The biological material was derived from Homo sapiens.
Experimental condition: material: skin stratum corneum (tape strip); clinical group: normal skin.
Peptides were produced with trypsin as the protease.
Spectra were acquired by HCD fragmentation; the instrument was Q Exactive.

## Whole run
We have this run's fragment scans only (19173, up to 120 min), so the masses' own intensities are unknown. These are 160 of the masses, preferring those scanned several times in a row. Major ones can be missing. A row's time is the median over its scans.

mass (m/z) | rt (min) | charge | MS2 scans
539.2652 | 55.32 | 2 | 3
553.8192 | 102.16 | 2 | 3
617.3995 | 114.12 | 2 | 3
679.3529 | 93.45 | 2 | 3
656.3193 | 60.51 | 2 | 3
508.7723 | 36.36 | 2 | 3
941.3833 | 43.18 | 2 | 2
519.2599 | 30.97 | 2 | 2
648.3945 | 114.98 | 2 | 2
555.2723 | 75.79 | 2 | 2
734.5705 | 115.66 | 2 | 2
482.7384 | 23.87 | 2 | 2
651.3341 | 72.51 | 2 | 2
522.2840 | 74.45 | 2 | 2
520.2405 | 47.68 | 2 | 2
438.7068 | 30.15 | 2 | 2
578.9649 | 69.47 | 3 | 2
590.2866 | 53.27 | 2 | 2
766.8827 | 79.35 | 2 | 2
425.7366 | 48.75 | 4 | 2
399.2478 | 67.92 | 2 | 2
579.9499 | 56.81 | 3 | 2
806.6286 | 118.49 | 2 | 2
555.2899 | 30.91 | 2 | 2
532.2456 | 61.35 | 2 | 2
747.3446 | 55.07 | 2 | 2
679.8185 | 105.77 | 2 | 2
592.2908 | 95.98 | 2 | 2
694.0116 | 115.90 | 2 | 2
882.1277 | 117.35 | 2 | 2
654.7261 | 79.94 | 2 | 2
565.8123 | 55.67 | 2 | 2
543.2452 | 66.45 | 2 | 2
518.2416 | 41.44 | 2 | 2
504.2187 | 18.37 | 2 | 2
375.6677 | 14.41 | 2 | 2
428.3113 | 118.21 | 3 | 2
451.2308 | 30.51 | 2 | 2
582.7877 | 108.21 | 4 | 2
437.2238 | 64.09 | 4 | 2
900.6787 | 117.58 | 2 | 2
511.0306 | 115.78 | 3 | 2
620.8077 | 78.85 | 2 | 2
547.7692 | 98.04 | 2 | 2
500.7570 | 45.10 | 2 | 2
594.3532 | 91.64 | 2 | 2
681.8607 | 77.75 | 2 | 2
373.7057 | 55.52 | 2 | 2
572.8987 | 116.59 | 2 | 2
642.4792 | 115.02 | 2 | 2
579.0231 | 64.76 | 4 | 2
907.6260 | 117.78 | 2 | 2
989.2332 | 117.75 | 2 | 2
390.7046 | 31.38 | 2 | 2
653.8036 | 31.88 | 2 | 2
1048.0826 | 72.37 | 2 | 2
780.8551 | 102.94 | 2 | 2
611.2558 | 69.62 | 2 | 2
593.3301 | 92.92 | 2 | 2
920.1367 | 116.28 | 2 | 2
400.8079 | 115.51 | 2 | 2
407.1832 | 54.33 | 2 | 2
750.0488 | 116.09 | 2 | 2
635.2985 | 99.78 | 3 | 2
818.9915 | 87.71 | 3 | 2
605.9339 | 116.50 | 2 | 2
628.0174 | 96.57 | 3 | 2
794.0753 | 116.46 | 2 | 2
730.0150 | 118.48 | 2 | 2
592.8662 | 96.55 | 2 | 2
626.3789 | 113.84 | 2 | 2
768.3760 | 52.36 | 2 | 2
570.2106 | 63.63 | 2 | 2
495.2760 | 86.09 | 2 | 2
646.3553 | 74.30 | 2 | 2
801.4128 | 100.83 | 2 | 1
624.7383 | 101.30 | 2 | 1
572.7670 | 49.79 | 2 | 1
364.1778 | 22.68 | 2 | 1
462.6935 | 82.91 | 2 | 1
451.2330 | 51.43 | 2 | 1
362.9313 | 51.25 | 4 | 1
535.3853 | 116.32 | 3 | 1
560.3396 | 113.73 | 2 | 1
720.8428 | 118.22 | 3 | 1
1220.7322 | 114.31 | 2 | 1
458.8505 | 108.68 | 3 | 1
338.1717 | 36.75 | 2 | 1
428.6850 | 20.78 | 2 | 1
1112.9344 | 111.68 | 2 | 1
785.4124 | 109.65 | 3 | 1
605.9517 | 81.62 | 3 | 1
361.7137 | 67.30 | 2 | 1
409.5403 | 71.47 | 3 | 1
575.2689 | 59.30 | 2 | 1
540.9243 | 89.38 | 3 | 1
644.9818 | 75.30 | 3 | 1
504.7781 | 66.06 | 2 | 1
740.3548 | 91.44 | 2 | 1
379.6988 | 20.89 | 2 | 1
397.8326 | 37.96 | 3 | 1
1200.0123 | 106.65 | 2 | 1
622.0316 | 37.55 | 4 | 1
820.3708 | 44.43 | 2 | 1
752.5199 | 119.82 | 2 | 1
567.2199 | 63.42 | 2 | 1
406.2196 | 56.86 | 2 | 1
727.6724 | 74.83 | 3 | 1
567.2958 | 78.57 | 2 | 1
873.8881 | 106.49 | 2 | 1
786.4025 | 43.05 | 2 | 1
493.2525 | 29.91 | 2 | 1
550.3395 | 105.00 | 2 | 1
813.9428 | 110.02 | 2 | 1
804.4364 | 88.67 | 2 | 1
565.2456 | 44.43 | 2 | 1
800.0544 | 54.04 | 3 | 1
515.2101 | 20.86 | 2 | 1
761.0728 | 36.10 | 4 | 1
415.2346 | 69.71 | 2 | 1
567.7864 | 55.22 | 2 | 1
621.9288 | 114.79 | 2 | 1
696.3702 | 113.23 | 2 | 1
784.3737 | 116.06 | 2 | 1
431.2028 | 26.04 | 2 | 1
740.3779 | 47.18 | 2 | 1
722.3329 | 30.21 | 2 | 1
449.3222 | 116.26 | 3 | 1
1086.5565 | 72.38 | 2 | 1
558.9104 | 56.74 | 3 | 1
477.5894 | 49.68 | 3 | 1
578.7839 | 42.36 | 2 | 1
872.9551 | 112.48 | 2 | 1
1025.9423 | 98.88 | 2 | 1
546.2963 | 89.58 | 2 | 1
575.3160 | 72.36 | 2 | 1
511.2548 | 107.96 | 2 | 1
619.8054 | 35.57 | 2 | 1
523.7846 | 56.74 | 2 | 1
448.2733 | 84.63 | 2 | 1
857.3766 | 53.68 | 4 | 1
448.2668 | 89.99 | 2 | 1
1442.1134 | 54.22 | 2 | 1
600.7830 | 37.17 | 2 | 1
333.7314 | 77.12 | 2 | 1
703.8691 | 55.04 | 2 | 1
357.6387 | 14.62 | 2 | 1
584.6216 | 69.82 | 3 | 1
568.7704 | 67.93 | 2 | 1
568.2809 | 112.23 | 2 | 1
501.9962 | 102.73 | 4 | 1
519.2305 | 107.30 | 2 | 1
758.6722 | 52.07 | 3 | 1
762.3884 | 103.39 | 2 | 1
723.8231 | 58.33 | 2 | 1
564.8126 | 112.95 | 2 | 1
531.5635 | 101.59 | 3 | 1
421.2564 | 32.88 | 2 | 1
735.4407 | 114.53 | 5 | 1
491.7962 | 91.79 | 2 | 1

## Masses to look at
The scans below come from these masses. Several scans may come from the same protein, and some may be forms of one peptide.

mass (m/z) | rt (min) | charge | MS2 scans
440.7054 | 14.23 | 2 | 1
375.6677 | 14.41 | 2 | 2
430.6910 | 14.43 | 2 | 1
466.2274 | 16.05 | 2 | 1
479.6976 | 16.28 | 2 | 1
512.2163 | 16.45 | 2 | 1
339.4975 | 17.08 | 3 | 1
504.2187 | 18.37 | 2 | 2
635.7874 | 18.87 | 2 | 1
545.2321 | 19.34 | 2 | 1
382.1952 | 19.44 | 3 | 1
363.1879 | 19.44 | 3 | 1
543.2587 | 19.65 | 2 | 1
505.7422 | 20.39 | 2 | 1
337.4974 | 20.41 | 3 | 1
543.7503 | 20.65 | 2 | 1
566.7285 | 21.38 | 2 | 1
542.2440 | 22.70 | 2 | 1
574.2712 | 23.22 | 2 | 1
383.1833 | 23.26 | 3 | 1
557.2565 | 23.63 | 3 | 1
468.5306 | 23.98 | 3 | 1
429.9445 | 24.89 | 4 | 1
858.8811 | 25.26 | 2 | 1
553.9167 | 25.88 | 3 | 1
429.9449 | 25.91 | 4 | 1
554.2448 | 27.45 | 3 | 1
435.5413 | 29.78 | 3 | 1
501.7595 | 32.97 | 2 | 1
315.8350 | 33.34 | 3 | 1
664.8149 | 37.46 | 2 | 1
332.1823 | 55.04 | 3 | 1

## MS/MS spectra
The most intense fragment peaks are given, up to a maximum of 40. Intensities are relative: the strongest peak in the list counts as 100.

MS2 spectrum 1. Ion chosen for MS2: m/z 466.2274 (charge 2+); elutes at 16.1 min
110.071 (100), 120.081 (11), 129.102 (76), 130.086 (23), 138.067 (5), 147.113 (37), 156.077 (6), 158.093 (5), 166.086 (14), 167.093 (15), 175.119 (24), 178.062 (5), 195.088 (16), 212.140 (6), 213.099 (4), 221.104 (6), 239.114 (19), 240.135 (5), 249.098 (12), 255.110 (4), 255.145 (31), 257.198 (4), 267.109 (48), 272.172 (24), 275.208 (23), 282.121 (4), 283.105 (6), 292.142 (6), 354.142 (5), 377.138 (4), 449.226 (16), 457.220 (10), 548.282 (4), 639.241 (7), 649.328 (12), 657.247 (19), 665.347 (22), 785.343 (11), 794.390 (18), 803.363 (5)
Rank 1: HESSSEKK - 99%
Source protein: Filaggrin (FLG, P20930)
Ion assignments: imm(H) at 110.071, y1-H2O+ at 129.102, y1-NH3+ at 130.086, y1+ at 147.113, a2+ at 239.114, b2-H2O+ at 249.098, y2-H2O+ at 257.198, b2+ at 267.109, y2+ at 275.208, b3+ at 354.142, precursor-H2O++ at 457.220, b6-H2O+ at 639.241, b6+ at 657.247, y6+ at 665.347, b7+ at 785.343, y7+ at 794.390

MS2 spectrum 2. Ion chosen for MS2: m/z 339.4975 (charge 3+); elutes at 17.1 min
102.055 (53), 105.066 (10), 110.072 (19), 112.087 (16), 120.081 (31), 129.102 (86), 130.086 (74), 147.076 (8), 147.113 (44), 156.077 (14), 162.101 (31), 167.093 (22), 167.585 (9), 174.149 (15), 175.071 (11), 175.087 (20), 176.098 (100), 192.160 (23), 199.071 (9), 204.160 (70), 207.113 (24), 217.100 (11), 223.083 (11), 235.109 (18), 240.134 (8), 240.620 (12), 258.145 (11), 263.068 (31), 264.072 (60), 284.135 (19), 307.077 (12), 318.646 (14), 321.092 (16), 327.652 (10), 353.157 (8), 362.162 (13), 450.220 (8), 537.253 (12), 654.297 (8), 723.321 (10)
Rank 1: (cam)-RHESSSEK - 50%; alternatively RH(cam)ESSSEK - 20%
The fragments leave the site open.
Source protein: Filaggrin (FLG, P20930), if the peptide is right
Ion assignments (top candidate): imm(E) at 102.055, imm(H) at 110.072, imm(R-NH3) at 112.087, y1-H2O+ at 129.102, y1-NH3+ at 130.086, SS-CO internal at 147.076, y1+ at 147.113, b2-H2O++ at 167.093, b2-NH3++ at 167.585, SS internal at 175.071, b2++ at 176.098, y4-NH3++ at 217.100, b3++ at 240.620, y2-H2O+ at 258.145, b4++ at 284.135, b5-H2O++ at 318.646, b5++ at 327.652, b6-H2O++ at 362.162, y4+ at 450.220, y5+ at 537.253, b5+ at 654.297, b6-H2O+ at 723.321

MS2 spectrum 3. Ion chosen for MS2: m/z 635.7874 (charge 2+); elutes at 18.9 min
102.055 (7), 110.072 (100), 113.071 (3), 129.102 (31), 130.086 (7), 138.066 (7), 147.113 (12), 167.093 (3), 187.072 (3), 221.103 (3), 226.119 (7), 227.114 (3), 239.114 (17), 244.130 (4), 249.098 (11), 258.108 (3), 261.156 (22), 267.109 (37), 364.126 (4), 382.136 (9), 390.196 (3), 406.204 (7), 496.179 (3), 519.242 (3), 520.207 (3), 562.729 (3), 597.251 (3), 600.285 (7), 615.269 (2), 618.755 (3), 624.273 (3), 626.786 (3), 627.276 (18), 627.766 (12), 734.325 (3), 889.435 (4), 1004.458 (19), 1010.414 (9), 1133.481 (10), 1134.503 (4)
Rank 1: HEDNKQEENK - 99%
Source protein: Filaggrin (FLG, P20930)
Ion assignments: imm(E) at 102.055, imm(H) at 110.072, y1-H2O+ at 129.102, y1-NH3+ at 130.086, y1+ at 147.113, a2+ at 239.114, y2-NH3+ at 244.130, b2-H2O+ at 249.098, QE internal at 258.108, y2+ at 261.156, b2+ at 267.109, b3-H2O+ at 364.126, b3+ at 382.136, y3+ at 390.196, b4+ at 496.179, y4+ at 519.242, b9++ at 562.729, b5+ at 624.273, precursor-H2O++ at 626.786, precursor-NH3++ at 627.276, b6-H2O+ at 734.325, y7+ at 889.435, y8+ at 1004.458, b8+ at 1010.414

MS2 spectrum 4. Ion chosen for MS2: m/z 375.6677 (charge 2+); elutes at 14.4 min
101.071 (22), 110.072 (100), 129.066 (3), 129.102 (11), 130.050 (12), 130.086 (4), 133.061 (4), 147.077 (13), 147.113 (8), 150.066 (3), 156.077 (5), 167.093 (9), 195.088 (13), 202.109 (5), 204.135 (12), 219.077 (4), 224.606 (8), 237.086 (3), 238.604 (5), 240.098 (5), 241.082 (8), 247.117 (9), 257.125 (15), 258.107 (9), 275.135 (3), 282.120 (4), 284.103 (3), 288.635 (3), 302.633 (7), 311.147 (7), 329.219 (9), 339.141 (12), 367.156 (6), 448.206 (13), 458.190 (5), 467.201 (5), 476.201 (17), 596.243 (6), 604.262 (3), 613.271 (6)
Rank 1: HGSGHQQ - 99%
Source protein: Filaggrin (FLG, P20930)
Ion assignments: imm(Q) at 101.071, imm(H) at 110.072, y1-H2O+ at 129.066, y1-NH3+ at 130.050, y1+ at 147.077, a2+ at 167.093, b2+ at 195.088, b5++ at 238.604, y2-H2O+ at 257.125, y2-NH3+ at 258.107, y2+ at 275.135, b3+ at 282.120, b6++ at 302.633, a4+ at 311.147, b4+ at 339.141, precursor-NH3++ at 367.156, a5+ at 448.206, b5-H2O+ at 458.190, b5+ at 476.201, y6-NH3+ at 596.243, b6+ at 604.262, y6+ at 613.271

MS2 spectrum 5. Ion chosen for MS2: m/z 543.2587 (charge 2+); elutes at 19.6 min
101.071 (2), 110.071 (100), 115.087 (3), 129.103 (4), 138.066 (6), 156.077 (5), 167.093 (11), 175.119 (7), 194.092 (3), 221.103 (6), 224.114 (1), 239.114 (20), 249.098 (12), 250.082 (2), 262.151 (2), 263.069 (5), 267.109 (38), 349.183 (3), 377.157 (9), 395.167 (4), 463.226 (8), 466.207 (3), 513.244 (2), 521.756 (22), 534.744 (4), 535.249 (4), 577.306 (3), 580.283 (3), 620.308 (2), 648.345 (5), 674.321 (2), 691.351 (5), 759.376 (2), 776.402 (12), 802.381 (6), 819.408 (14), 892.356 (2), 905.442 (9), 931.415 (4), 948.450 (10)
Rank 1: HEQARDSSR - 99%
Source protein: Filaggrin (FLG, P20930)
Ion assignments: imm(Q) at 101.071, imm(H) at 110.071, y1+ at 175.119, a2+ at 239.114, b2-H2O+ at 249.098, y2+ at 262.151, b2+ at 267.109, y3+ at 349.183, b3-H2O+ at 377.157, b3+ at 395.167, b4+ at 466.207, precursor-NH3++ at 534.744, precursor-NH3++ isotope at 535.249, y5+ at 620.308, y6-NH3+ at 674.321, y6+ at 691.351, y7-NH3+ at 802.381, y7+ at 819.408, y8-NH3+ at 931.415, y8+ at 948.450

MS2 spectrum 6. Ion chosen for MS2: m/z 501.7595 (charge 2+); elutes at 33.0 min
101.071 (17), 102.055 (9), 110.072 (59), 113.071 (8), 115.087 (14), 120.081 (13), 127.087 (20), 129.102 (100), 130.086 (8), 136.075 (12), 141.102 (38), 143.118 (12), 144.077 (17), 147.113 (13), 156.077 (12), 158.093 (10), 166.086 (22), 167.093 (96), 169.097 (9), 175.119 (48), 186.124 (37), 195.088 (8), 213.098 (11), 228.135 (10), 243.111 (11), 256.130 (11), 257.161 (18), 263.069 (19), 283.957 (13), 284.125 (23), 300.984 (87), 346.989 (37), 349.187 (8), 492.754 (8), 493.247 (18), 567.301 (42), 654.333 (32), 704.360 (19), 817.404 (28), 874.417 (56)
Rank 1: KGYSPTH(cam)R - 70%
Source protein: Filaggrin (FLG, P20930), if the peptide is right
Ion assignments: imm(H) at 110.072, imm(Y) at 136.075, y1-NH3+ at 158.093, b2-NH3+ at 169.097, y1+ at 175.119, b2+ at 186.124, b3+ at 349.187, precursor-H2O++ at 492.754, precursor-NH3++ at 493.247, y4+ at 567.301, y5+ at 654.333, y6+ at 817.404, y7+ at 874.417

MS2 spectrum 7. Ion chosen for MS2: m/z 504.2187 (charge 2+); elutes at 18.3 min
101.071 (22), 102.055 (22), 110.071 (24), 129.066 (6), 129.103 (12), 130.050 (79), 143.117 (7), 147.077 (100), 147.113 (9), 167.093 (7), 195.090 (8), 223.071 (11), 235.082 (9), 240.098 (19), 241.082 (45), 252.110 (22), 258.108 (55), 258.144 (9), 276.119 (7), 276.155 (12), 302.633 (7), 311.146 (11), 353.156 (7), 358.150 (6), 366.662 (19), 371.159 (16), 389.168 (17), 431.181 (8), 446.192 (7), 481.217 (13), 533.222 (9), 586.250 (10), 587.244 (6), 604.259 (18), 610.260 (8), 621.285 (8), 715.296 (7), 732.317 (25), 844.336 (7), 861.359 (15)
Rank 1: NHHGSAQEQ - 99%
Source protein: Filaggrin (FLG, P20930)
Ion assignments: imm(Q) at 101.071, imm(E) at 102.055, imm(H) at 110.071, y1-H2O+ at 129.066, y1-NH3+ at 130.050, y1+ at 147.077, b2-NH3+ at 235.082, b2+ at 252.110, y2-H2O+ at 258.108, y2+ at 276.119, b6++ at 302.633, HGSA internal at 353.156, b7-NH3++ at 358.150, b7++ at 366.662, b3-H2O+ at 371.159, b3+ at 389.168, b8++ at 431.181, b4+ at 446.192, b5+ at 533.222, b6-H2O+ at 586.250, b6+ at 604.259, b7-NH3+ at 715.296, b7+ at 732.317, b8-NH3+ at 844.336, b8+ at 861.359

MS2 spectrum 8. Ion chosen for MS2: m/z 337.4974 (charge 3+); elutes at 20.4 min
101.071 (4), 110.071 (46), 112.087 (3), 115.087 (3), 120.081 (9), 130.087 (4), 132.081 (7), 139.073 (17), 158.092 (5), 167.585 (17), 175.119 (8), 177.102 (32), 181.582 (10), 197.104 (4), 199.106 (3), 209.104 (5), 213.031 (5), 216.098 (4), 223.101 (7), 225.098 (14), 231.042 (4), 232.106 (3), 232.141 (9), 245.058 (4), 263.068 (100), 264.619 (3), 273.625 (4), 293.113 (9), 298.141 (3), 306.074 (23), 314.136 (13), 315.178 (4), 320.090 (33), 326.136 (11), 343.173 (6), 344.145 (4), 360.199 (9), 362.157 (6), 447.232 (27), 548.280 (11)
Rank 1: HSHTTSQGR - 99%
Source protein: Filaggrin (FLG, P20930)
Ion assignments: imm(Q) at 101.071, imm(H) at 110.071, imm(R-NH3) at 112.087, y1-NH3+ at 158.092, y1+ at 175.119, b3++ at 181.582, a2+ at 197.104, b4-H2O++ at 223.101, b2+ at 225.098, b4++ at 232.106, y2+ at 232.141, b5-H2O++ at 273.625, y3-NH3+ at 343.173, b3-H2O+ at 344.145, y3+ at 360.199, b3+ at 362.157, y4+ at 447.232, y5+ at 548.280

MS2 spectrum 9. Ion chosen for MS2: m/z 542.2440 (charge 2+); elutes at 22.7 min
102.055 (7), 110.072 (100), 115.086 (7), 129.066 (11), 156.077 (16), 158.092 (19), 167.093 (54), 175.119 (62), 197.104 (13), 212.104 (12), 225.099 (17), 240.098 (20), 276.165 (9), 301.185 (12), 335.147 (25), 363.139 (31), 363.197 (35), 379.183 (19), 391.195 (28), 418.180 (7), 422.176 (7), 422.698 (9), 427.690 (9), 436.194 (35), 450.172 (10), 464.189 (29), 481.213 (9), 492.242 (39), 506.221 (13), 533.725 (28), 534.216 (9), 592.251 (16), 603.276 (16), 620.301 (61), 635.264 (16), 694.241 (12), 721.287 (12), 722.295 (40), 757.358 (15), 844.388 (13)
Rank 1: (pyro)-QQSHQESTR - 99%
Source protein: Filaggrin (FLG, P20930)
Ion assignments: imm(E) at 102.055, imm(H) at 110.072, y1-NH3+ at 158.092, y1+ at 175.119, SH-CO internal at 197.104, a2+ at 212.104, SH internal at 225.099, b2+ at 240.098, y2+ at 276.165, y3+ at 363.197, y6++ at 379.183, y7++ at 422.698, a4+ at 436.194, b4+ at 464.189, QSHQ internal at 481.213, y4+ at 492.242, precursor-NH3++ at 533.725, b5+ at 592.251, y5-NH3+ at 603.276, y5+ at 620.301, b6+ at 721.287, y6+ at 757.358, y7+ at 844.388

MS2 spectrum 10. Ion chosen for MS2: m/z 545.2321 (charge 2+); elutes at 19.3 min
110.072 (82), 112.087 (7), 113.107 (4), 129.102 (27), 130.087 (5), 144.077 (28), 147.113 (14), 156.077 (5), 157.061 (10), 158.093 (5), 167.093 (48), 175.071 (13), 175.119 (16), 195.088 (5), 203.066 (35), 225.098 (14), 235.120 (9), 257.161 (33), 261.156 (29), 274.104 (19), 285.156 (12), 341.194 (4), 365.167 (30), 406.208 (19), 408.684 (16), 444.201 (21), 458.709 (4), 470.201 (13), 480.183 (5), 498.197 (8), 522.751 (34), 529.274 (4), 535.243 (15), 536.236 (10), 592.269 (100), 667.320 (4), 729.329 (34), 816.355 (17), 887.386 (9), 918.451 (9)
Rank 1: SDASHGQ(deam)SGSR - 98%
Source protein: Filaggrin (FLG, P20930)
Ion assignments: imm(H) at 110.072, imm(R-NH3) at 112.087, y1-NH3+ at 158.093, HG-CO internal at 167.093, a2+ at 175.071, y1+ at 175.119, HG internal at 195.088, b2+ at 203.066, SH internal at 225.098, b3+ at 274.104, y7++ at 365.167, y4+ at 406.208, y8++ at 408.684, y9++ at 444.201, a5+ at 470.201, b5-H2O+ at 480.183, b5+ at 498.197, y5+ at 535.243, precursor-H2O++ at 536.236, y6+ at 592.269, y7+ at 729.329, y8+ at 816.355, y9+ at 887.386

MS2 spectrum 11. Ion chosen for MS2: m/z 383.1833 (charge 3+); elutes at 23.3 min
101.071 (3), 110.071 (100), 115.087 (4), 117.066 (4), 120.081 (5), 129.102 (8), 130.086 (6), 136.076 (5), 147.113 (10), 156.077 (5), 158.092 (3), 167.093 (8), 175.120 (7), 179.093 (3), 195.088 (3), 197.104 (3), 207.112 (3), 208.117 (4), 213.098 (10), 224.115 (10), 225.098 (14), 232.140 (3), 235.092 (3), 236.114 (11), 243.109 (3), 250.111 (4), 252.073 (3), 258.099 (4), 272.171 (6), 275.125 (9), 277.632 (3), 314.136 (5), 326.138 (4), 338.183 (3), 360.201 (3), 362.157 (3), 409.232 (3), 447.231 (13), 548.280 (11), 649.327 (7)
Compared with scan 8, the neutral mass is about 137.06 Da heavier. Recurring here: scan 8's y1+, y2+, y3+, y4+ and y5+. Shifted by that mass, divided by the ion's charge: scan 8's b2+ to 362.157 (b3+ here), b3++ to 250.111 (b4++ here).
Rank 1: HHSHTTSQGR - 99%
Source protein: Filaggrin (FLG, P20930)
Ion assignments: imm(Q) at 101.071, imm(H) at 110.071, y1-NH3+ at 158.092, y1+ at 175.120, HS-CO internal at 197.104, HS internal at 225.098, y2+ at 232.140, b4++ at 250.111, b2+ at 275.125, y3+ at 360.201, b3+ at 362.157, y4+ at 447.231, y5+ at 548.280, y6+ at 649.327

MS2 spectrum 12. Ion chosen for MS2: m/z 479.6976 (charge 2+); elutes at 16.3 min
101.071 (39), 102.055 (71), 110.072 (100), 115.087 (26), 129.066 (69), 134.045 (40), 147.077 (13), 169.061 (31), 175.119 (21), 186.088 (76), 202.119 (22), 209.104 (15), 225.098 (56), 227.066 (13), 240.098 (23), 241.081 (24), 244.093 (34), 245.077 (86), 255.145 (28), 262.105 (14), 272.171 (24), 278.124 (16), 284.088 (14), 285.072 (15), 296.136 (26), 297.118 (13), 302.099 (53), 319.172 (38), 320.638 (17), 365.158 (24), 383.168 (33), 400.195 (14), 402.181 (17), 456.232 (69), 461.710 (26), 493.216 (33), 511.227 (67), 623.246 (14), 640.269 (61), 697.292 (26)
Rank 1: HSASQEGQD - 99%
Source protein: Filaggrin (FLG, P20930)
Ion assignments: imm(Q) at 101.071, imm(E) at 102.055, imm(H) at 110.072, y1+ at 134.045, GQ internal at 186.088, b2+ at 225.098, y2-H2O+ at 244.093, y2-NH3+ at 245.077, y2+ at 262.105, b3-H2O+ at 278.124, b3+ at 296.136, y3-NH3+ at 302.099, b6++ at 320.638, b4-H2O+ at 365.158, b4+ at 383.168, b5-H2O+ at 493.216, b5+ at 511.227, b6-NH3+ at 623.246, b6+ at 640.269, b7+ at 697.292

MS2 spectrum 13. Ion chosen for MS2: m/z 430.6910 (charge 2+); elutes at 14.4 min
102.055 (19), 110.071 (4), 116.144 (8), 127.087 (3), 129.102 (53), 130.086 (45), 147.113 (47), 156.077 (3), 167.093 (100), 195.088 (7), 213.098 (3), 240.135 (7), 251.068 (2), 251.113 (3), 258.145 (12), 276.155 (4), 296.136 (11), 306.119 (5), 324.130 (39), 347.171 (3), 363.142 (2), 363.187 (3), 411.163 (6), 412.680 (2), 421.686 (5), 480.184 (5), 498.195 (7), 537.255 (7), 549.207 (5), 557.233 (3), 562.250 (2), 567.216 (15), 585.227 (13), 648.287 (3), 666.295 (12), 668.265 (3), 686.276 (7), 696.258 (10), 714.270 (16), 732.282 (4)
Rank 1: (cam)-HESSSEK - 55%; alternatively H(cam)ESSSEK - 35%
The fragments leave the site open.
Source protein: Filaggrin (FLG, P20930)
Ion assignments (top candidate): imm(E) at 102.055, imm(H) at 110.071, y1-H2O+ at 129.102, y1-NH3+ at 130.086, y1+ at 147.113, a1+ at 167.093, b1+ at 195.088, y2-H2O+ at 258.145, y2+ at 276.155, a2+ at 296.136, b2-H2O+ at 306.119, b2+ at 324.130, y3+ at 363.187, b3+ at 411.163, precursor-H2O++ at 421.686, b4-H2O+ at 480.184, b4+ at 498.195, y5+ at 537.255, a5+ at 557.233, b5-H2O+ at 567.216, b5+ at 585.227, y6-H2O+ at 648.287, y6+ at 666.295, a6+ at 686.276, b6-H2O+ at 696.258, b6+ at 714.270

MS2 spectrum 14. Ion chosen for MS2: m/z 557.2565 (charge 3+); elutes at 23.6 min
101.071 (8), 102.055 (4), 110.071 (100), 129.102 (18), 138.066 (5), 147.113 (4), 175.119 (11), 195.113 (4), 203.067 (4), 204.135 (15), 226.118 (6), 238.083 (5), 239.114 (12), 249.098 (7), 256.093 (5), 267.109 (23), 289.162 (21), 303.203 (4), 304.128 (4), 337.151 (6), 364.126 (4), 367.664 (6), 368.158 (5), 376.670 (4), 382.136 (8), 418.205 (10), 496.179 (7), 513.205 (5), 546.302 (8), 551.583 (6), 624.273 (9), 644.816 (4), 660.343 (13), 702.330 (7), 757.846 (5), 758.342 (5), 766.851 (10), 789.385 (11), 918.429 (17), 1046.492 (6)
Compared with scan 3, the neutral mass is about 399.19 Da heavier. The peaks in common include scan 3's b2+, b3+, b4+ and b5+. Moved by the same mass: scan 3's y1+ to 546.302 (y4+ here), y2+ to 660.343 (y5+ here), y3+ to 789.385 (y6+ here), y4+ to 918.429 (y7+ here).
Rank 1: HEDNKQEENKENR - 99%
Source protein: Filaggrin (FLG, P20930)
Ion assignments: imm(Q) at 101.071, imm(E) at 102.055, imm(H) at 110.071, y1+ at 175.119, a2+ at 239.114, b2-H2O+ at 249.098, b2+ at 267.109, y2+ at 289.162, b5-NH3++ at 304.128, b3-H2O+ at 364.126, b6-H2O++ at 367.664, b6-NH3++ at 368.158, b6++ at 376.670, b3+ at 382.136, y3+ at 418.205, b4+ at 496.179, y4+ at 546.302, precursor-NH3+++ at 551.583, b5+ at 624.273, y10++ at 644.816, y5+ at 660.343, y11++ at 702.330, y12-H2O++ at 757.846, y12-NH3++ at 758.342, y12++ at 766.851, y6+ at 789.385, y7+ at 918.429, y8+ at 1046.492

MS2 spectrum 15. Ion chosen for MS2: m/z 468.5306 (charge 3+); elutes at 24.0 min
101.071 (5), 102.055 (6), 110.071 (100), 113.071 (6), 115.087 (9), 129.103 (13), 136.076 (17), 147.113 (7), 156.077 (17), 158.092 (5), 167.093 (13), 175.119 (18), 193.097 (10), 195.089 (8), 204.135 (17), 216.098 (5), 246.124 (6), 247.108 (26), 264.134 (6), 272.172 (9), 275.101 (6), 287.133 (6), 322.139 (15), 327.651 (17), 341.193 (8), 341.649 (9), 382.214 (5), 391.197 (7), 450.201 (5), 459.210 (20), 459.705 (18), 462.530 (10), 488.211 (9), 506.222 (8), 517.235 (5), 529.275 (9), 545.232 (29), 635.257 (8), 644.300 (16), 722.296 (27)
Rank 1: RDSEGHSEDSER - 99%
Source protein: Filaggrin (FLG, P20930)
Ion assignments: imm(E) at 102.055, imm(H) at 110.071, y1-NH3+ at 158.092, GH-CO internal at 167.093, y1+ at 175.119, GH internal at 195.089, y2-NH3+ at 287.133, b6++ at 341.649, y3+ at 391.197, precursor-H2O+++ at 462.530, b4+ at 488.211, y4+ at 506.222, a5+ at 517.235, b5+ at 545.232, y5+ at 635.257, y6+ at 722.296

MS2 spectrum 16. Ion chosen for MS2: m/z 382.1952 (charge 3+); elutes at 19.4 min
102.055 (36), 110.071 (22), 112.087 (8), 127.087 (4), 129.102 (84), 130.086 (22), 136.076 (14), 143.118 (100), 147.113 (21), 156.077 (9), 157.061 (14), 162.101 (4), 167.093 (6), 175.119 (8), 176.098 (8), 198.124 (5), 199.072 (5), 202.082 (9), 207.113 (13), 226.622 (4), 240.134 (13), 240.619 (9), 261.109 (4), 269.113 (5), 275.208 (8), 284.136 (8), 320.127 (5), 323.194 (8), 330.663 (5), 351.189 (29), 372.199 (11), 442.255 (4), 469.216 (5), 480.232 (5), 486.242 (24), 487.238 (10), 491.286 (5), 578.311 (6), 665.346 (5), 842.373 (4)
Compared with scan 1, this peptide measures about 213.12 Da heavier. Shared peaks include that scan's y1+, y2+ and y6+. Shifted by that mass: that scan's b2+ to 480.232 (b3+ here).
Rank 1: (cam)-RHESSSEKK - 50%; alternatively RH(cam)ESSSEKK - 20%
The fragments leave the site open.
Source protein: Filaggrin (FLG, P20930), if the peptide is right
Ion assignments (top candidate): imm(E) at 102.055, imm(H) at 110.071, imm(R-NH3) at 112.087, y1-H2O+ at 129.102, y1-NH3+ at 130.086, y1+ at 147.113, b2-H2O++ at 167.093, b2++ at 176.098, b3++ at 240.619, y2+ at 275.208, b4++ at 284.136, a2+ at 323.194, b2+ at 351.189, b3+ at 480.232, y4+ at 491.286, y5+ at 578.311, y6+ at 665.346

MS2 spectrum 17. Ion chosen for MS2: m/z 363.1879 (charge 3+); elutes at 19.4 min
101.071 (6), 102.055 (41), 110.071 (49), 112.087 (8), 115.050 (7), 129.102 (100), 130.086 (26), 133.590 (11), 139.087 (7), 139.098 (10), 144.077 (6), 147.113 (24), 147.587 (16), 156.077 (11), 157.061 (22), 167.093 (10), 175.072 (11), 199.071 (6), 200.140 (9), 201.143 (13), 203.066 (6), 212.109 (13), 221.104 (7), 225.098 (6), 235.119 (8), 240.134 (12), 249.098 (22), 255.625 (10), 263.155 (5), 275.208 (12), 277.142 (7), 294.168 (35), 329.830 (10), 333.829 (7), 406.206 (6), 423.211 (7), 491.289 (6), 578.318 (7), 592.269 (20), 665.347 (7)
Against scan 1, this peptide measures about 156.10 Da heavier. Shared peaks include that scan's y1+, y2+ and y6+. Moved by the same mass: scan 1's b2+ to 423.211 (b3+ here).
Rank 1: RHESSSEKK - 99%
Source protein: Filaggrin (FLG, P20930)
Ion assignments: imm(E) at 102.055, imm(H) at 110.071, imm(R-NH3) at 112.087, y1-H2O+ at 129.102, y1-NH3+ at 130.086, y1+ at 147.113, b2++ at 147.587, b3++ at 212.109, b4++ at 255.625, y2+ at 275.208, b2-NH3+ at 277.142, b2+ at 294.168, b3+ at 423.211, y5+ at 578.318, y6+ at 665.347

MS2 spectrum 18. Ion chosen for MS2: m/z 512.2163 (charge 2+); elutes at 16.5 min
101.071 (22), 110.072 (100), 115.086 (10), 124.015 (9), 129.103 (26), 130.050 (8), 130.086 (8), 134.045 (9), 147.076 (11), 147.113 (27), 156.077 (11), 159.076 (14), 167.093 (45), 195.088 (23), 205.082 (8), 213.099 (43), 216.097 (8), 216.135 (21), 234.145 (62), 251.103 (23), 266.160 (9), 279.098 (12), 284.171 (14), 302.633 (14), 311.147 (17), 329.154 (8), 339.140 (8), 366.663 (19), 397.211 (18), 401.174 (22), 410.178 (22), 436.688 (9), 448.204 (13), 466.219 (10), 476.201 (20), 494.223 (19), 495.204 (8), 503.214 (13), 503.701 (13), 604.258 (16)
Compared with scan 4, the neutral mass is about 273.10 Da heavier. Shared peaks include scan 4's b2+, b4+, b5+, b6+ and b6++.
Rank 1: HGSGHQQSAD - 99%
Source protein: Filaggrin (FLG, P20930)
Ion assignments: imm(Q) at 101.071, imm(H) at 110.072, y1+ at 134.045, SA internal at 159.076, a2+ at 167.093, b2+ at 195.088, y2+ at 205.082, QS internal at 216.097, b6++ at 302.633, a4+ at 311.147, b4+ at 339.140, b7++ at 366.663, b8-H2O++ at 401.174, b8++ at 410.178, b9-H2O++ at 436.688, a5+ at 448.204, b5+ at 476.201, precursor-H2O++ at 503.214, precursor-NH3++ at 503.701, b6+ at 604.258

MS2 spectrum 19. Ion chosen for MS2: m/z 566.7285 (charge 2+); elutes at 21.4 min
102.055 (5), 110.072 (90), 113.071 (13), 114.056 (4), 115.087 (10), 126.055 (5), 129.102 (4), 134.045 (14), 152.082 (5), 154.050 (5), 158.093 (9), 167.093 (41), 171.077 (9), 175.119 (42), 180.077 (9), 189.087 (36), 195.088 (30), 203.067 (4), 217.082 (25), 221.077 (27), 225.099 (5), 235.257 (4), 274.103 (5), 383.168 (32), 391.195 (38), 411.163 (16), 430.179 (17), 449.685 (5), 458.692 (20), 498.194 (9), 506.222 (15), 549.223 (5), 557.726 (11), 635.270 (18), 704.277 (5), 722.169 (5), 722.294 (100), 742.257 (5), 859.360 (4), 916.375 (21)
Compared with scan 15, the neutral mass is about 271.13 Da lighter. The peaks in common include that scan's y1+, y3+, y4+, y5+ and y6+. Shifted by that mass: that scan's b4+ to 217.082 (b2+ here), b5+ to 274.103 (b3+ here).
Rank 1: SEGHSEDSER - 99%
Source protein: Filaggrin (FLG, P20930)
Ion assignments: imm(E) at 102.055, imm(H) at 110.072, y1-NH3+ at 158.093, GH-CO internal at 167.093, y1+ at 175.119, a2+ at 189.087, GH internal at 195.088, DS internal at 203.067, b2+ at 217.082, HS internal at 225.099, b3+ at 274.103, a4+ at 383.168, y3+ at 391.195, b4+ at 411.163, y7++ at 430.179, y8-H2O++ at 449.685, y8++ at 458.692, b5+ at 498.194, y4+ at 506.222, precursor-H2O++ at 557.726, y5+ at 635.270, y6-H2O+ at 704.277, y6+ at 722.294, b7+ at 742.257, y7+ at 859.360, y8+ at 916.375

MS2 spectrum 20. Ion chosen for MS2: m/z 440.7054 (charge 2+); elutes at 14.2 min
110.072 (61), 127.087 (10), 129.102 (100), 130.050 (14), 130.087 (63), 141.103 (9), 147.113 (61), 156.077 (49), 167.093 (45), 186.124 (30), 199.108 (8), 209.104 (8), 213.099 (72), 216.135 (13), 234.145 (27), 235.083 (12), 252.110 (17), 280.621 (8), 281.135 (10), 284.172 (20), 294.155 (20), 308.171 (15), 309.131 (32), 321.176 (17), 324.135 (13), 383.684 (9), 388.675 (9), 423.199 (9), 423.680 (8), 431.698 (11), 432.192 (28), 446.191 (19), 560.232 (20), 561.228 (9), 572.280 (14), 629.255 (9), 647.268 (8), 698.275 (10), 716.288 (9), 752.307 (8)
Rank 1: (cam)-NHHNSSK - 35%; alternatively NH(cam)HNSSK - 30%
The fragments leave the site open.
Source protein: Filaggrin (FLG, P20930), if the peptide is right
Ion assignments (top candidate): imm(H) at 110.072, y1-H2O+ at 129.102, y1-NH3+ at 130.087, y1+ at 147.113, y2-H2O+ at 216.135, y2+ at 234.145, HN internal at 252.110, b4++ at 280.621, a2+ at 281.135, b2+ at 309.131, y3+ at 321.176, b5++ at 324.135, precursor-H2O++ at 431.698, precursor-NH3++ at 432.192, b3+ at 446.191, b4+ at 560.232, y5+ at 572.280, b5-H2O+ at 629.255, b5+ at 647.268, b6-H2O+ at 716.288

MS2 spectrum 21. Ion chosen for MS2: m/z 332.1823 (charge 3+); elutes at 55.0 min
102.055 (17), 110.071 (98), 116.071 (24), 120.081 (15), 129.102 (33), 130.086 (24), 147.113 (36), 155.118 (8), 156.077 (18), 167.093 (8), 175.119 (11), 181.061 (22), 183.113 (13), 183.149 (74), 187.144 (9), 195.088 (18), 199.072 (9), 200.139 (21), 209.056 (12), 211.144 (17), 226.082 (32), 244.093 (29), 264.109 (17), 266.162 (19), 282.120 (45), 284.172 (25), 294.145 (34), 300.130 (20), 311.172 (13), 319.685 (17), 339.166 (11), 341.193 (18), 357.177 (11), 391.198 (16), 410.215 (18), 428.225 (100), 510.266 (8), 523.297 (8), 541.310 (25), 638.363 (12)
Rank 1: ENLPISGHK - 99%
Source protein: Filaggrin (FLG, P20930)
Ion assignments: a1+ at 102.055, imm(H) at 110.071, y1-H2O+ at 129.102, y1-NH3+ at 130.086, y1+ at 147.113, GH-CO internal at 167.093, LP-CO internal at 183.149, GH internal at 195.088, LP internal at 211.144, b2-H2O+ at 226.082, b2+ at 244.093, SGH-H2O internal at 264.109, y2-H2O+ at 266.162, SGH internal at 282.120, y2+ at 284.172, y6-NH3++ at 311.172, y6++ at 319.685, b3-H2O+ at 339.166, y3+ at 341.193, b3+ at 357.177, y4-H2O+ at 410.215, y4+ at 428.225, y5-H2O+ at 523.297, y5+ at 541.310, y6+ at 638.363

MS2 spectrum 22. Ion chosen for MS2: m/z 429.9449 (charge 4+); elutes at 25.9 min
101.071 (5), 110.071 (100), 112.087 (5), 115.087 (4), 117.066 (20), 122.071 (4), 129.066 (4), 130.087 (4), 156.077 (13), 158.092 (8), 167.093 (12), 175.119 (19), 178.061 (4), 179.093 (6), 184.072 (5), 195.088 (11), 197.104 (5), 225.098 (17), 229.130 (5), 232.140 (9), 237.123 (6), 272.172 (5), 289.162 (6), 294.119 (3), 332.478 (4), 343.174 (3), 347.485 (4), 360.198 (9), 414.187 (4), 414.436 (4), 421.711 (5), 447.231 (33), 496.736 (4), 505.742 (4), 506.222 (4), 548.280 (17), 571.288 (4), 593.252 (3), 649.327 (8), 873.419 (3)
Relative to scan 11, the neutral mass is about 569.22 Da heavier. Recurring here: scan 11's y1+, y2+, y3+, y4+, y5+ and y6+.
Rank 1: (cam)-SGHSGSHHSHTTSQGR - 65%
Source protein: Filaggrin (FLG, P20930), if the peptide is right
Ion assignments: imm(Q) at 101.071, imm(H) at 110.071, imm(R-NH3) at 112.087, a1+ at 117.066, y1-NH3+ at 158.092, GH-CO internal at 167.093, y1+ at 175.119, b2-H2O+ at 184.072, GH internal at 195.088, HS-CO internal at 197.104, HS internal at 225.098, y2+ at 232.140, y3-NH3+ at 343.174, y3+ at 360.198, y4+ at 447.231, y9-H2O++ at 496.736, y9++ at 505.742, y5+ at 548.280, y6+ at 649.327, y8+ at 873.419

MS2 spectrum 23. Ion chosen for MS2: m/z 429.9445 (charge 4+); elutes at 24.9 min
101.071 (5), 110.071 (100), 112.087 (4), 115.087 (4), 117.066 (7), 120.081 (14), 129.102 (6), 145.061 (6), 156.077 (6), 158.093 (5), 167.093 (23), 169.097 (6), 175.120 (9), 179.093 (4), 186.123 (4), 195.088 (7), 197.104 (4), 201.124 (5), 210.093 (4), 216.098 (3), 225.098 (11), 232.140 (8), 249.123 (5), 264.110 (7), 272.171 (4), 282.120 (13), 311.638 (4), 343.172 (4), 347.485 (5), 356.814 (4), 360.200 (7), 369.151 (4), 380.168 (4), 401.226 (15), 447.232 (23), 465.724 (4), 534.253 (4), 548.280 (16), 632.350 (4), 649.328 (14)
Compared with scan 11, this peptide measures about 569.22 Da heavier. Shared peaks include that scan's y1+, y2+, y3+, y4+, y5+ and y6+.
Rank 1: SGHSGSHHSH(cam)TTSQGR - 60%; alternatively SGHSGSHH(cam)SHTTSQGR - 10%
The fragments leave the site open.
Source protein: Filaggrin (FLG, P20930), if the peptide is right
Ion assignments (top candidate): imm(Q) at 101.071, imm(H) at 110.071, imm(R-NH3) at 112.087, a2+ at 117.066, b2+ at 145.061, y1-NH3+ at 158.093, GH-CO internal at 167.093, y1+ at 175.120, GH internal at 195.088, HS-CO internal at 197.104, SQ internal at 216.098, HS internal at 225.098, y2+ at 232.140, b3-H2O+ at 264.110, b3+ at 282.120, y3-NH3+ at 343.172, b10+++ at 356.814, y3+ at 360.200, b4+ at 369.151, y4+ at 447.232, y8++ at 465.724, y9++ at 534.253, y5+ at 548.280, y6+ at 649.328

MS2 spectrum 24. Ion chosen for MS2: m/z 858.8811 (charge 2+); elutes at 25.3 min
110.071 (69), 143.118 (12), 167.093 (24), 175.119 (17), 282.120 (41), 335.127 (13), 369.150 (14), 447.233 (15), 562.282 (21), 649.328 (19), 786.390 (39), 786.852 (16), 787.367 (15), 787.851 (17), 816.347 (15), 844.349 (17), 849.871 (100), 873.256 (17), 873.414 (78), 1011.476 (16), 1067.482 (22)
Relative to scan 11, the neutral mass is about 569.22 Da heavier. Recurring here: that scan's y1+, y4+ and y6+. Shifted by that mass: scan 11's b2+ to 844.349 (b8+ here).
Rank 1: SGHSGSHH(cam)SHTTSQGR - 65%; alternatively SGHSGSH(cam)HSHTTSQGR - 5%
The fragments leave the site open.
Source protein: Filaggrin (FLG, P20930), if the peptide is right
Ion assignments (top candidate): imm(H) at 110.071, y1+ at 175.119, b3+ at 282.120, b4+ at 369.150, y4+ at 447.233, y6+ at 649.328, y7+ at 786.390, y14++ at 786.852, a8+ at 816.347, b8+ at 844.349, precursor-H2O++ at 849.871, y8+ at 873.414, y9+ at 1067.482

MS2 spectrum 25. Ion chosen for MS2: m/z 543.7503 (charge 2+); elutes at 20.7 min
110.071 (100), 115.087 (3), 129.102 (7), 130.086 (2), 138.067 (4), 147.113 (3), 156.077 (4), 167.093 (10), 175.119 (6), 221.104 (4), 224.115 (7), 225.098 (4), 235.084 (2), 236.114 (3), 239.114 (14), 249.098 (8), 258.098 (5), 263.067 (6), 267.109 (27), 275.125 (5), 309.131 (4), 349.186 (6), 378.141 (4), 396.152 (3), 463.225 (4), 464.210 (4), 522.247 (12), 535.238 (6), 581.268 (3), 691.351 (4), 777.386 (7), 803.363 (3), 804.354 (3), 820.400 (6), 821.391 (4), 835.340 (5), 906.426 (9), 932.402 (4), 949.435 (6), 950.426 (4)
Against scan 5, the neutral mass is about 0.98 Da heavier. Recurring here: scan 5's b2+, y1+, y3+ and y6+. Moved by the same mass: scan 5's b3+ to 396.152, y7+ to 820.400, y8+ to 949.435.
Rank 1: HEQ(deam)ARDSSR - 99%
Source protein: Filaggrin (FLG, P20930)
Ion assignments: imm(H) at 110.071, y1+ at 175.119, a2+ at 239.114, b2-H2O+ at 249.098, b2+ at 267.109, y3+ at 349.186, b3-H2O+ at 378.141, b3+ at 396.152, y4+ at 464.210, precursor-NH3++ at 535.238, y6+ at 691.351, y7-NH3+ at 803.363, y7+ at 820.400, y8-NH3+ at 932.402, y8+ at 949.435

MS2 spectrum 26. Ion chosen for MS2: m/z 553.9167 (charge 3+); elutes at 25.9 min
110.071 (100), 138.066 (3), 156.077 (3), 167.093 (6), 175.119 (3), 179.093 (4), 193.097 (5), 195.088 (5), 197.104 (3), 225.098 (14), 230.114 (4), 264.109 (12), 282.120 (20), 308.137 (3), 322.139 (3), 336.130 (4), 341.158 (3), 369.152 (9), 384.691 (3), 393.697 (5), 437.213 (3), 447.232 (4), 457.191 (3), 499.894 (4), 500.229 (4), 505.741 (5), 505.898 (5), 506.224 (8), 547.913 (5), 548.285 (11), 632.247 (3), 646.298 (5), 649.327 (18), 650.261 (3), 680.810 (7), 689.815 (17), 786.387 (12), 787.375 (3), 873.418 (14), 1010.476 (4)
Against scan 11, this peptide measures about 512.20 Da heavier. The peaks in common include that scan's y1+, y4+, y5+ and y6+.
Rank 1: SGHSGSHHSHTTSQGR - 99%
Source protein: Filaggrin (FLG, P20930)
Ion assignments: imm(H) at 110.071, GH-CO internal at 167.093, y1+ at 175.119, GH internal at 195.088, HS-CO internal at 197.104, HS internal at 225.098, b3-H2O+ at 264.109, b3+ at 282.120, a4+ at 341.158, b4+ at 369.152, y7-H2O++ at 384.691, y7++ at 393.697, y8++ at 437.213, y4+ at 447.232, y9++ at 505.741, y14+++ at 505.898, precursor-H2O+++ at 547.913, y5+ at 548.285, y12++ at 646.298, y6+ at 649.327, b7+ at 650.261, y13-H2O++ at 680.810, y13++ at 689.815, y7+ at 786.387, y8+ at 873.418, y9+ at 1010.476

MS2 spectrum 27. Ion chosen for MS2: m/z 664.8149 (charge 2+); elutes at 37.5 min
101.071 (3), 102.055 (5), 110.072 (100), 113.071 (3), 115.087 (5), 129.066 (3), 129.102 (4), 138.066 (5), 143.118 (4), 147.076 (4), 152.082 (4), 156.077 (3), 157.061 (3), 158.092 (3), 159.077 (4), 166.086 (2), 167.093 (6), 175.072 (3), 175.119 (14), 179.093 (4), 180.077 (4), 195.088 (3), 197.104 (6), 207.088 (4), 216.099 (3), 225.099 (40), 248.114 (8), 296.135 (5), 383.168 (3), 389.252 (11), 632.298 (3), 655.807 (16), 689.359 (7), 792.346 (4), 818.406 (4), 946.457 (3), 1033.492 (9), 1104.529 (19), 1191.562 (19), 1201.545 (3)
Compared with scan 12, the neutral mass is about 370.23 Da heavier. Recurring here: that scan's b2+, b3+ and b4+.
Rank 1: HSASQEGQDTIR - 99%
Source protein: Filaggrin (FLG, P20930)
Ion assignments: imm(Q) at 101.071, imm(E) at 102.055, imm(H) at 110.072, y1-NH3+ at 158.092, SA internal at 159.077, y1+ at 175.119, a2+ at 197.104, b2-H2O+ at 207.088, SQ internal at 216.099, b2+ at 225.099, b3+ at 296.135, b4+ at 383.168, y3+ at 389.252, precursor-H2O++ at 655.807, y6+ at 689.359, y7+ at 818.406, y8+ at 946.457, y9+ at 1033.492, y10+ at 1104.529, y11+ at 1191.562

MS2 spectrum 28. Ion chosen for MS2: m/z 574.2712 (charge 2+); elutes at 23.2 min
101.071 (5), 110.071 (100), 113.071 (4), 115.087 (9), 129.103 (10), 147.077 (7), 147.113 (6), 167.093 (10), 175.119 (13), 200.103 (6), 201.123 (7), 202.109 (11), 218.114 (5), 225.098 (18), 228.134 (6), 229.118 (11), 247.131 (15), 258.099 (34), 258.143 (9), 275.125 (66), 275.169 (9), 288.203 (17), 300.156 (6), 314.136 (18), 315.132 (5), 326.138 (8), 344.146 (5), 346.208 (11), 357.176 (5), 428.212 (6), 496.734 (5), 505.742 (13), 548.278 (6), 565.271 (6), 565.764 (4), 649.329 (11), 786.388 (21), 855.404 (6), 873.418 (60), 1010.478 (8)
The same neutral mass as scan 11, in a different charge state and at about the same time. The peaks in common include scan 11's b2+, y1+, y5+ and y6+.
Rank 1: HHSHTTSQGR - 99%
Source protein: Filaggrin (FLG, P20930)
Ion assignments: imm(Q) at 101.071, imm(H) at 110.071, y1+ at 175.119, HS internal at 225.098, a2+ at 247.131, b2+ at 275.125, b3-H2O+ at 344.146, y9-H2O++ at 496.734, y9++ at 505.742, y5+ at 548.278, precursor-H2O++ at 565.271, precursor-NH3++ at 565.764, y6+ at 649.329, y7+ at 786.388, y8-H2O+ at 855.404, y8+ at 873.418, y9+ at 1010.478

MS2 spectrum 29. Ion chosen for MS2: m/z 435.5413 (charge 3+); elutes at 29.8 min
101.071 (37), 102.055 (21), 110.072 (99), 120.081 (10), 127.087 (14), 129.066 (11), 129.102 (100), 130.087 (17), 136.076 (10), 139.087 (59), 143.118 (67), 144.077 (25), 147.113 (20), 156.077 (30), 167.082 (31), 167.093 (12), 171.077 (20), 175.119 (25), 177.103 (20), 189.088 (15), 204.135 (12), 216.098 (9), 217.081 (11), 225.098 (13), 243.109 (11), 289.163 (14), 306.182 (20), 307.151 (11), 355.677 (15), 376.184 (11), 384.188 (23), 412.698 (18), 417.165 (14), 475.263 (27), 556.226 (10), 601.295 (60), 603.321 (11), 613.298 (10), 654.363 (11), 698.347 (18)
Rank 1: unassigned

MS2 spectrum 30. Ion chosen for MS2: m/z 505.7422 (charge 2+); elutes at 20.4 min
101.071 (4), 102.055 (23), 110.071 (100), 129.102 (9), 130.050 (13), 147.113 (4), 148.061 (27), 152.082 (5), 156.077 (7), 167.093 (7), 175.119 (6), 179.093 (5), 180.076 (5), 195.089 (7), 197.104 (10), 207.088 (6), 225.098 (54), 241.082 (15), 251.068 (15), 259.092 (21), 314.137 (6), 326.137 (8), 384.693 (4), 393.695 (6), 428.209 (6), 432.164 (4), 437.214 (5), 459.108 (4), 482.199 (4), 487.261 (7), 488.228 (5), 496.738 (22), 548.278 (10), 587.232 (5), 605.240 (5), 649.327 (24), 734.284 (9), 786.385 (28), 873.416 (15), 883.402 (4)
The same neutral mass as scan 8, in a different charge state and at about the same time. The peaks in common include that scan's b2+, y1+ and y5+.
Rank 1: HSHTTSQGR - 99%
Source protein: Filaggrin (FLG, P20930)
Ion assignments: imm(Q) at 101.071, imm(H) at 110.071, y1+ at 175.119, a2+ at 197.104, b2-H2O+ at 207.088, b2+ at 225.098, y7-H2O++ at 384.693, y7++ at 393.695, y8-H2O++ at 428.209, y8++ at 437.214, precursor-H2O++ at 496.738, y5+ at 548.278, y6+ at 649.327, y7+ at 786.385, y8+ at 873.416

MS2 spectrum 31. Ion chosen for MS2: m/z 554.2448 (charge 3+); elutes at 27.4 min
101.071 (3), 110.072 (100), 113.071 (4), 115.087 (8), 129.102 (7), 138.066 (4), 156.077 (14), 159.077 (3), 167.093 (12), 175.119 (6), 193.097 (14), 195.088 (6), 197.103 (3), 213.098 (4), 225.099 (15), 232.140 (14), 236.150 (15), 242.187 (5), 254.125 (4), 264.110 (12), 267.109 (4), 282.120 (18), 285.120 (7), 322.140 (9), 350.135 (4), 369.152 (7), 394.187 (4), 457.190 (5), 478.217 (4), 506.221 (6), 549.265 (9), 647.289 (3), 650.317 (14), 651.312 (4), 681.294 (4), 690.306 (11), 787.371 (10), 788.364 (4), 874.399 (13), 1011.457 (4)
Compared with scan 26, this peptide measures about 0.98 Da heavier. Recurring here: that scan's b3+, b4+ and y1+. Shifted by that mass, divided by the ion's charge: that scan's y5+ to 549.265, y6+ to 650.317, y7+ to 787.371, y7++ to 394.187, y8+ to 874.399.
Rank 1: SGHSGSHHSHTTSQ(deam)GR - 95%
Source protein: Filaggrin (FLG, P20930)
Ion assignments: imm(H) at 110.072, GH-CO internal at 167.093, y1+ at 175.119, GH internal at 195.088, HS-CO internal at 197.103, HS internal at 225.099, y2+ at 232.140, a3+ at 254.125, b3-H2O+ at 264.110, b3+ at 282.120, b4+ at 369.152, y7++ at 394.187, y5+ at 549.265, y6+ at 650.317, y13-H2O++ at 681.294, y13++ at 690.306, y7+ at 787.371, y8+ at 874.399, y9+ at 1011.457

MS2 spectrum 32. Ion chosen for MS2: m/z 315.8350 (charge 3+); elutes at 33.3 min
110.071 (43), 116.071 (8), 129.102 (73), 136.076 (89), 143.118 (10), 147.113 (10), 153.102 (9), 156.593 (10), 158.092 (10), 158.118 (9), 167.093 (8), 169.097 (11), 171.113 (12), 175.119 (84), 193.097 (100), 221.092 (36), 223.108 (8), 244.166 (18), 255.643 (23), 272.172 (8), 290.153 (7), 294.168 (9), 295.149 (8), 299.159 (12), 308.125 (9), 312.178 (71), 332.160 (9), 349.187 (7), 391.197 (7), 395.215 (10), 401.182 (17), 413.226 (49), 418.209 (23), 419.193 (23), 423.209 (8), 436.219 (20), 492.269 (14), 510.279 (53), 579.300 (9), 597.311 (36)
Rank 1: KGYSPTHR - 99%
Source protein: Filaggrin (FLG, P20930)
Ion assignments: imm(H) at 110.071, imm(Y) at 136.076, y2++ at 156.593, y1-NH3+ at 158.092, b2-NH3+ at 169.097, y1+ at 175.119, GY-CO internal at 193.097, GY internal at 221.092, y4++ at 255.643, y5-H2O++ at 290.153, y2-H2O+ at 294.168, y2-NH3+ at 295.149, y5++ at 299.159, GYS internal at 308.125, y2+ at 312.178, b3-NH3+ at 332.160, b3+ at 349.187, y3-H2O+ at 395.215, y3+ at 413.226, b4-H2O+ at 418.209, b4-NH3+ at 419.193, b4+ at 436.219, y4-H2O+ at 492.269, y4+ at 510.279, y5-H2O+ at 579.300, y5+ at 597.311

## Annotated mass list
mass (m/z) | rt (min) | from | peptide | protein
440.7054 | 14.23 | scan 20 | (cam)-NHHNSSK (only a guess) | FLG, if the peptide is right
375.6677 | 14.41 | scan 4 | HGSGHQQ | FLG
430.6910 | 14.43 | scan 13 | (cam)-HESSSEK (site uncertain) | FLG
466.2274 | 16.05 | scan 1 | HESSSEKK | FLG
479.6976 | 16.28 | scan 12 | HSASQEGQD | FLG
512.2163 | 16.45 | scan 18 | HGSGHQQSAD | FLG
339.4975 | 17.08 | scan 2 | (cam)-RHESSSEK (uncertain) | FLG, if the peptide is right
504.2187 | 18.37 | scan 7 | NHHGSAQEQ | FLG
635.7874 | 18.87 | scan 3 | HEDNKQEENK | FLG
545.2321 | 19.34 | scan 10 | SDASHGQ(deam)SGSR | FLG
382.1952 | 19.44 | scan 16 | (cam)-RHESSSEKK (uncertain) | FLG, if the peptide is right
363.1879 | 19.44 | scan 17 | RHESSSEKK | FLG
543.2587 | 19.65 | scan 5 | HEQARDSSR | FLG
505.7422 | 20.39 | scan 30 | HSHTTSQGR | FLG
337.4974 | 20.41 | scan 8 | HSHTTSQGR | FLG
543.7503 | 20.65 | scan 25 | HEQ(deam)ARDSSR | FLG
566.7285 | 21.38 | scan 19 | SEGHSEDSER | FLG
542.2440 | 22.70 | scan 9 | (pyro)-QQSHQESTR | FLG
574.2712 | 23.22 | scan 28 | HHSHTTSQGR | FLG
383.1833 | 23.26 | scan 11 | HHSHTTSQGR | FLG
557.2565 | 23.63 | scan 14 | HEDNKQEENKENR | FLG
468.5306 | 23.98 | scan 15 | RDSEGHSEDSER | FLG
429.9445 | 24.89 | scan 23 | SGHSGSHHSH(cam)TTSQGR (uncertain) | FLG, if the peptide is right
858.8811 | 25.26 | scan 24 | SGHSGSHH(cam)SHTTSQGR (uncertain) | FLG, if the peptide is right
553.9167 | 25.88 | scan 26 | SGHSGSHHSHTTSQGR | FLG
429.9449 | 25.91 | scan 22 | (cam)-SGHSGSHHSHTTSQGR (uncertain) | FLG, if the peptide is right
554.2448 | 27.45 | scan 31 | SGHSGSHHSHTTSQ(deam)GR | FLG
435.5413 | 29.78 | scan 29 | not assigned | -
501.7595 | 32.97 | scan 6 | KGYSPTH(cam)R (uncertain) | FLG, if the peptide is right
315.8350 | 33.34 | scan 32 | KGYSPTHR | FLG
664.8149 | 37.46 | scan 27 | HSASQEGQDTIR | FLG
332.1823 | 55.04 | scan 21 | ENLPISGHK | FLG

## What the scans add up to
- Scans 1, 3, 4, 5, 7, 8, 9, 10, 11, 12, 13, 14, 15, 17, 18, 19, 21, 25, 26, 27, 28, 30, 31 and 32: 20 peptides of Filaggrin (FLG, P20930). These scans cover residues 92-100, 110-122, 151-159, 162-169, 301-312, 384-393, 447-455, 497-517, 539-565 and 644-652 of its 4061 residues. Scans 2, 6, 16, 20, 22, 23 and 24 may belong here too.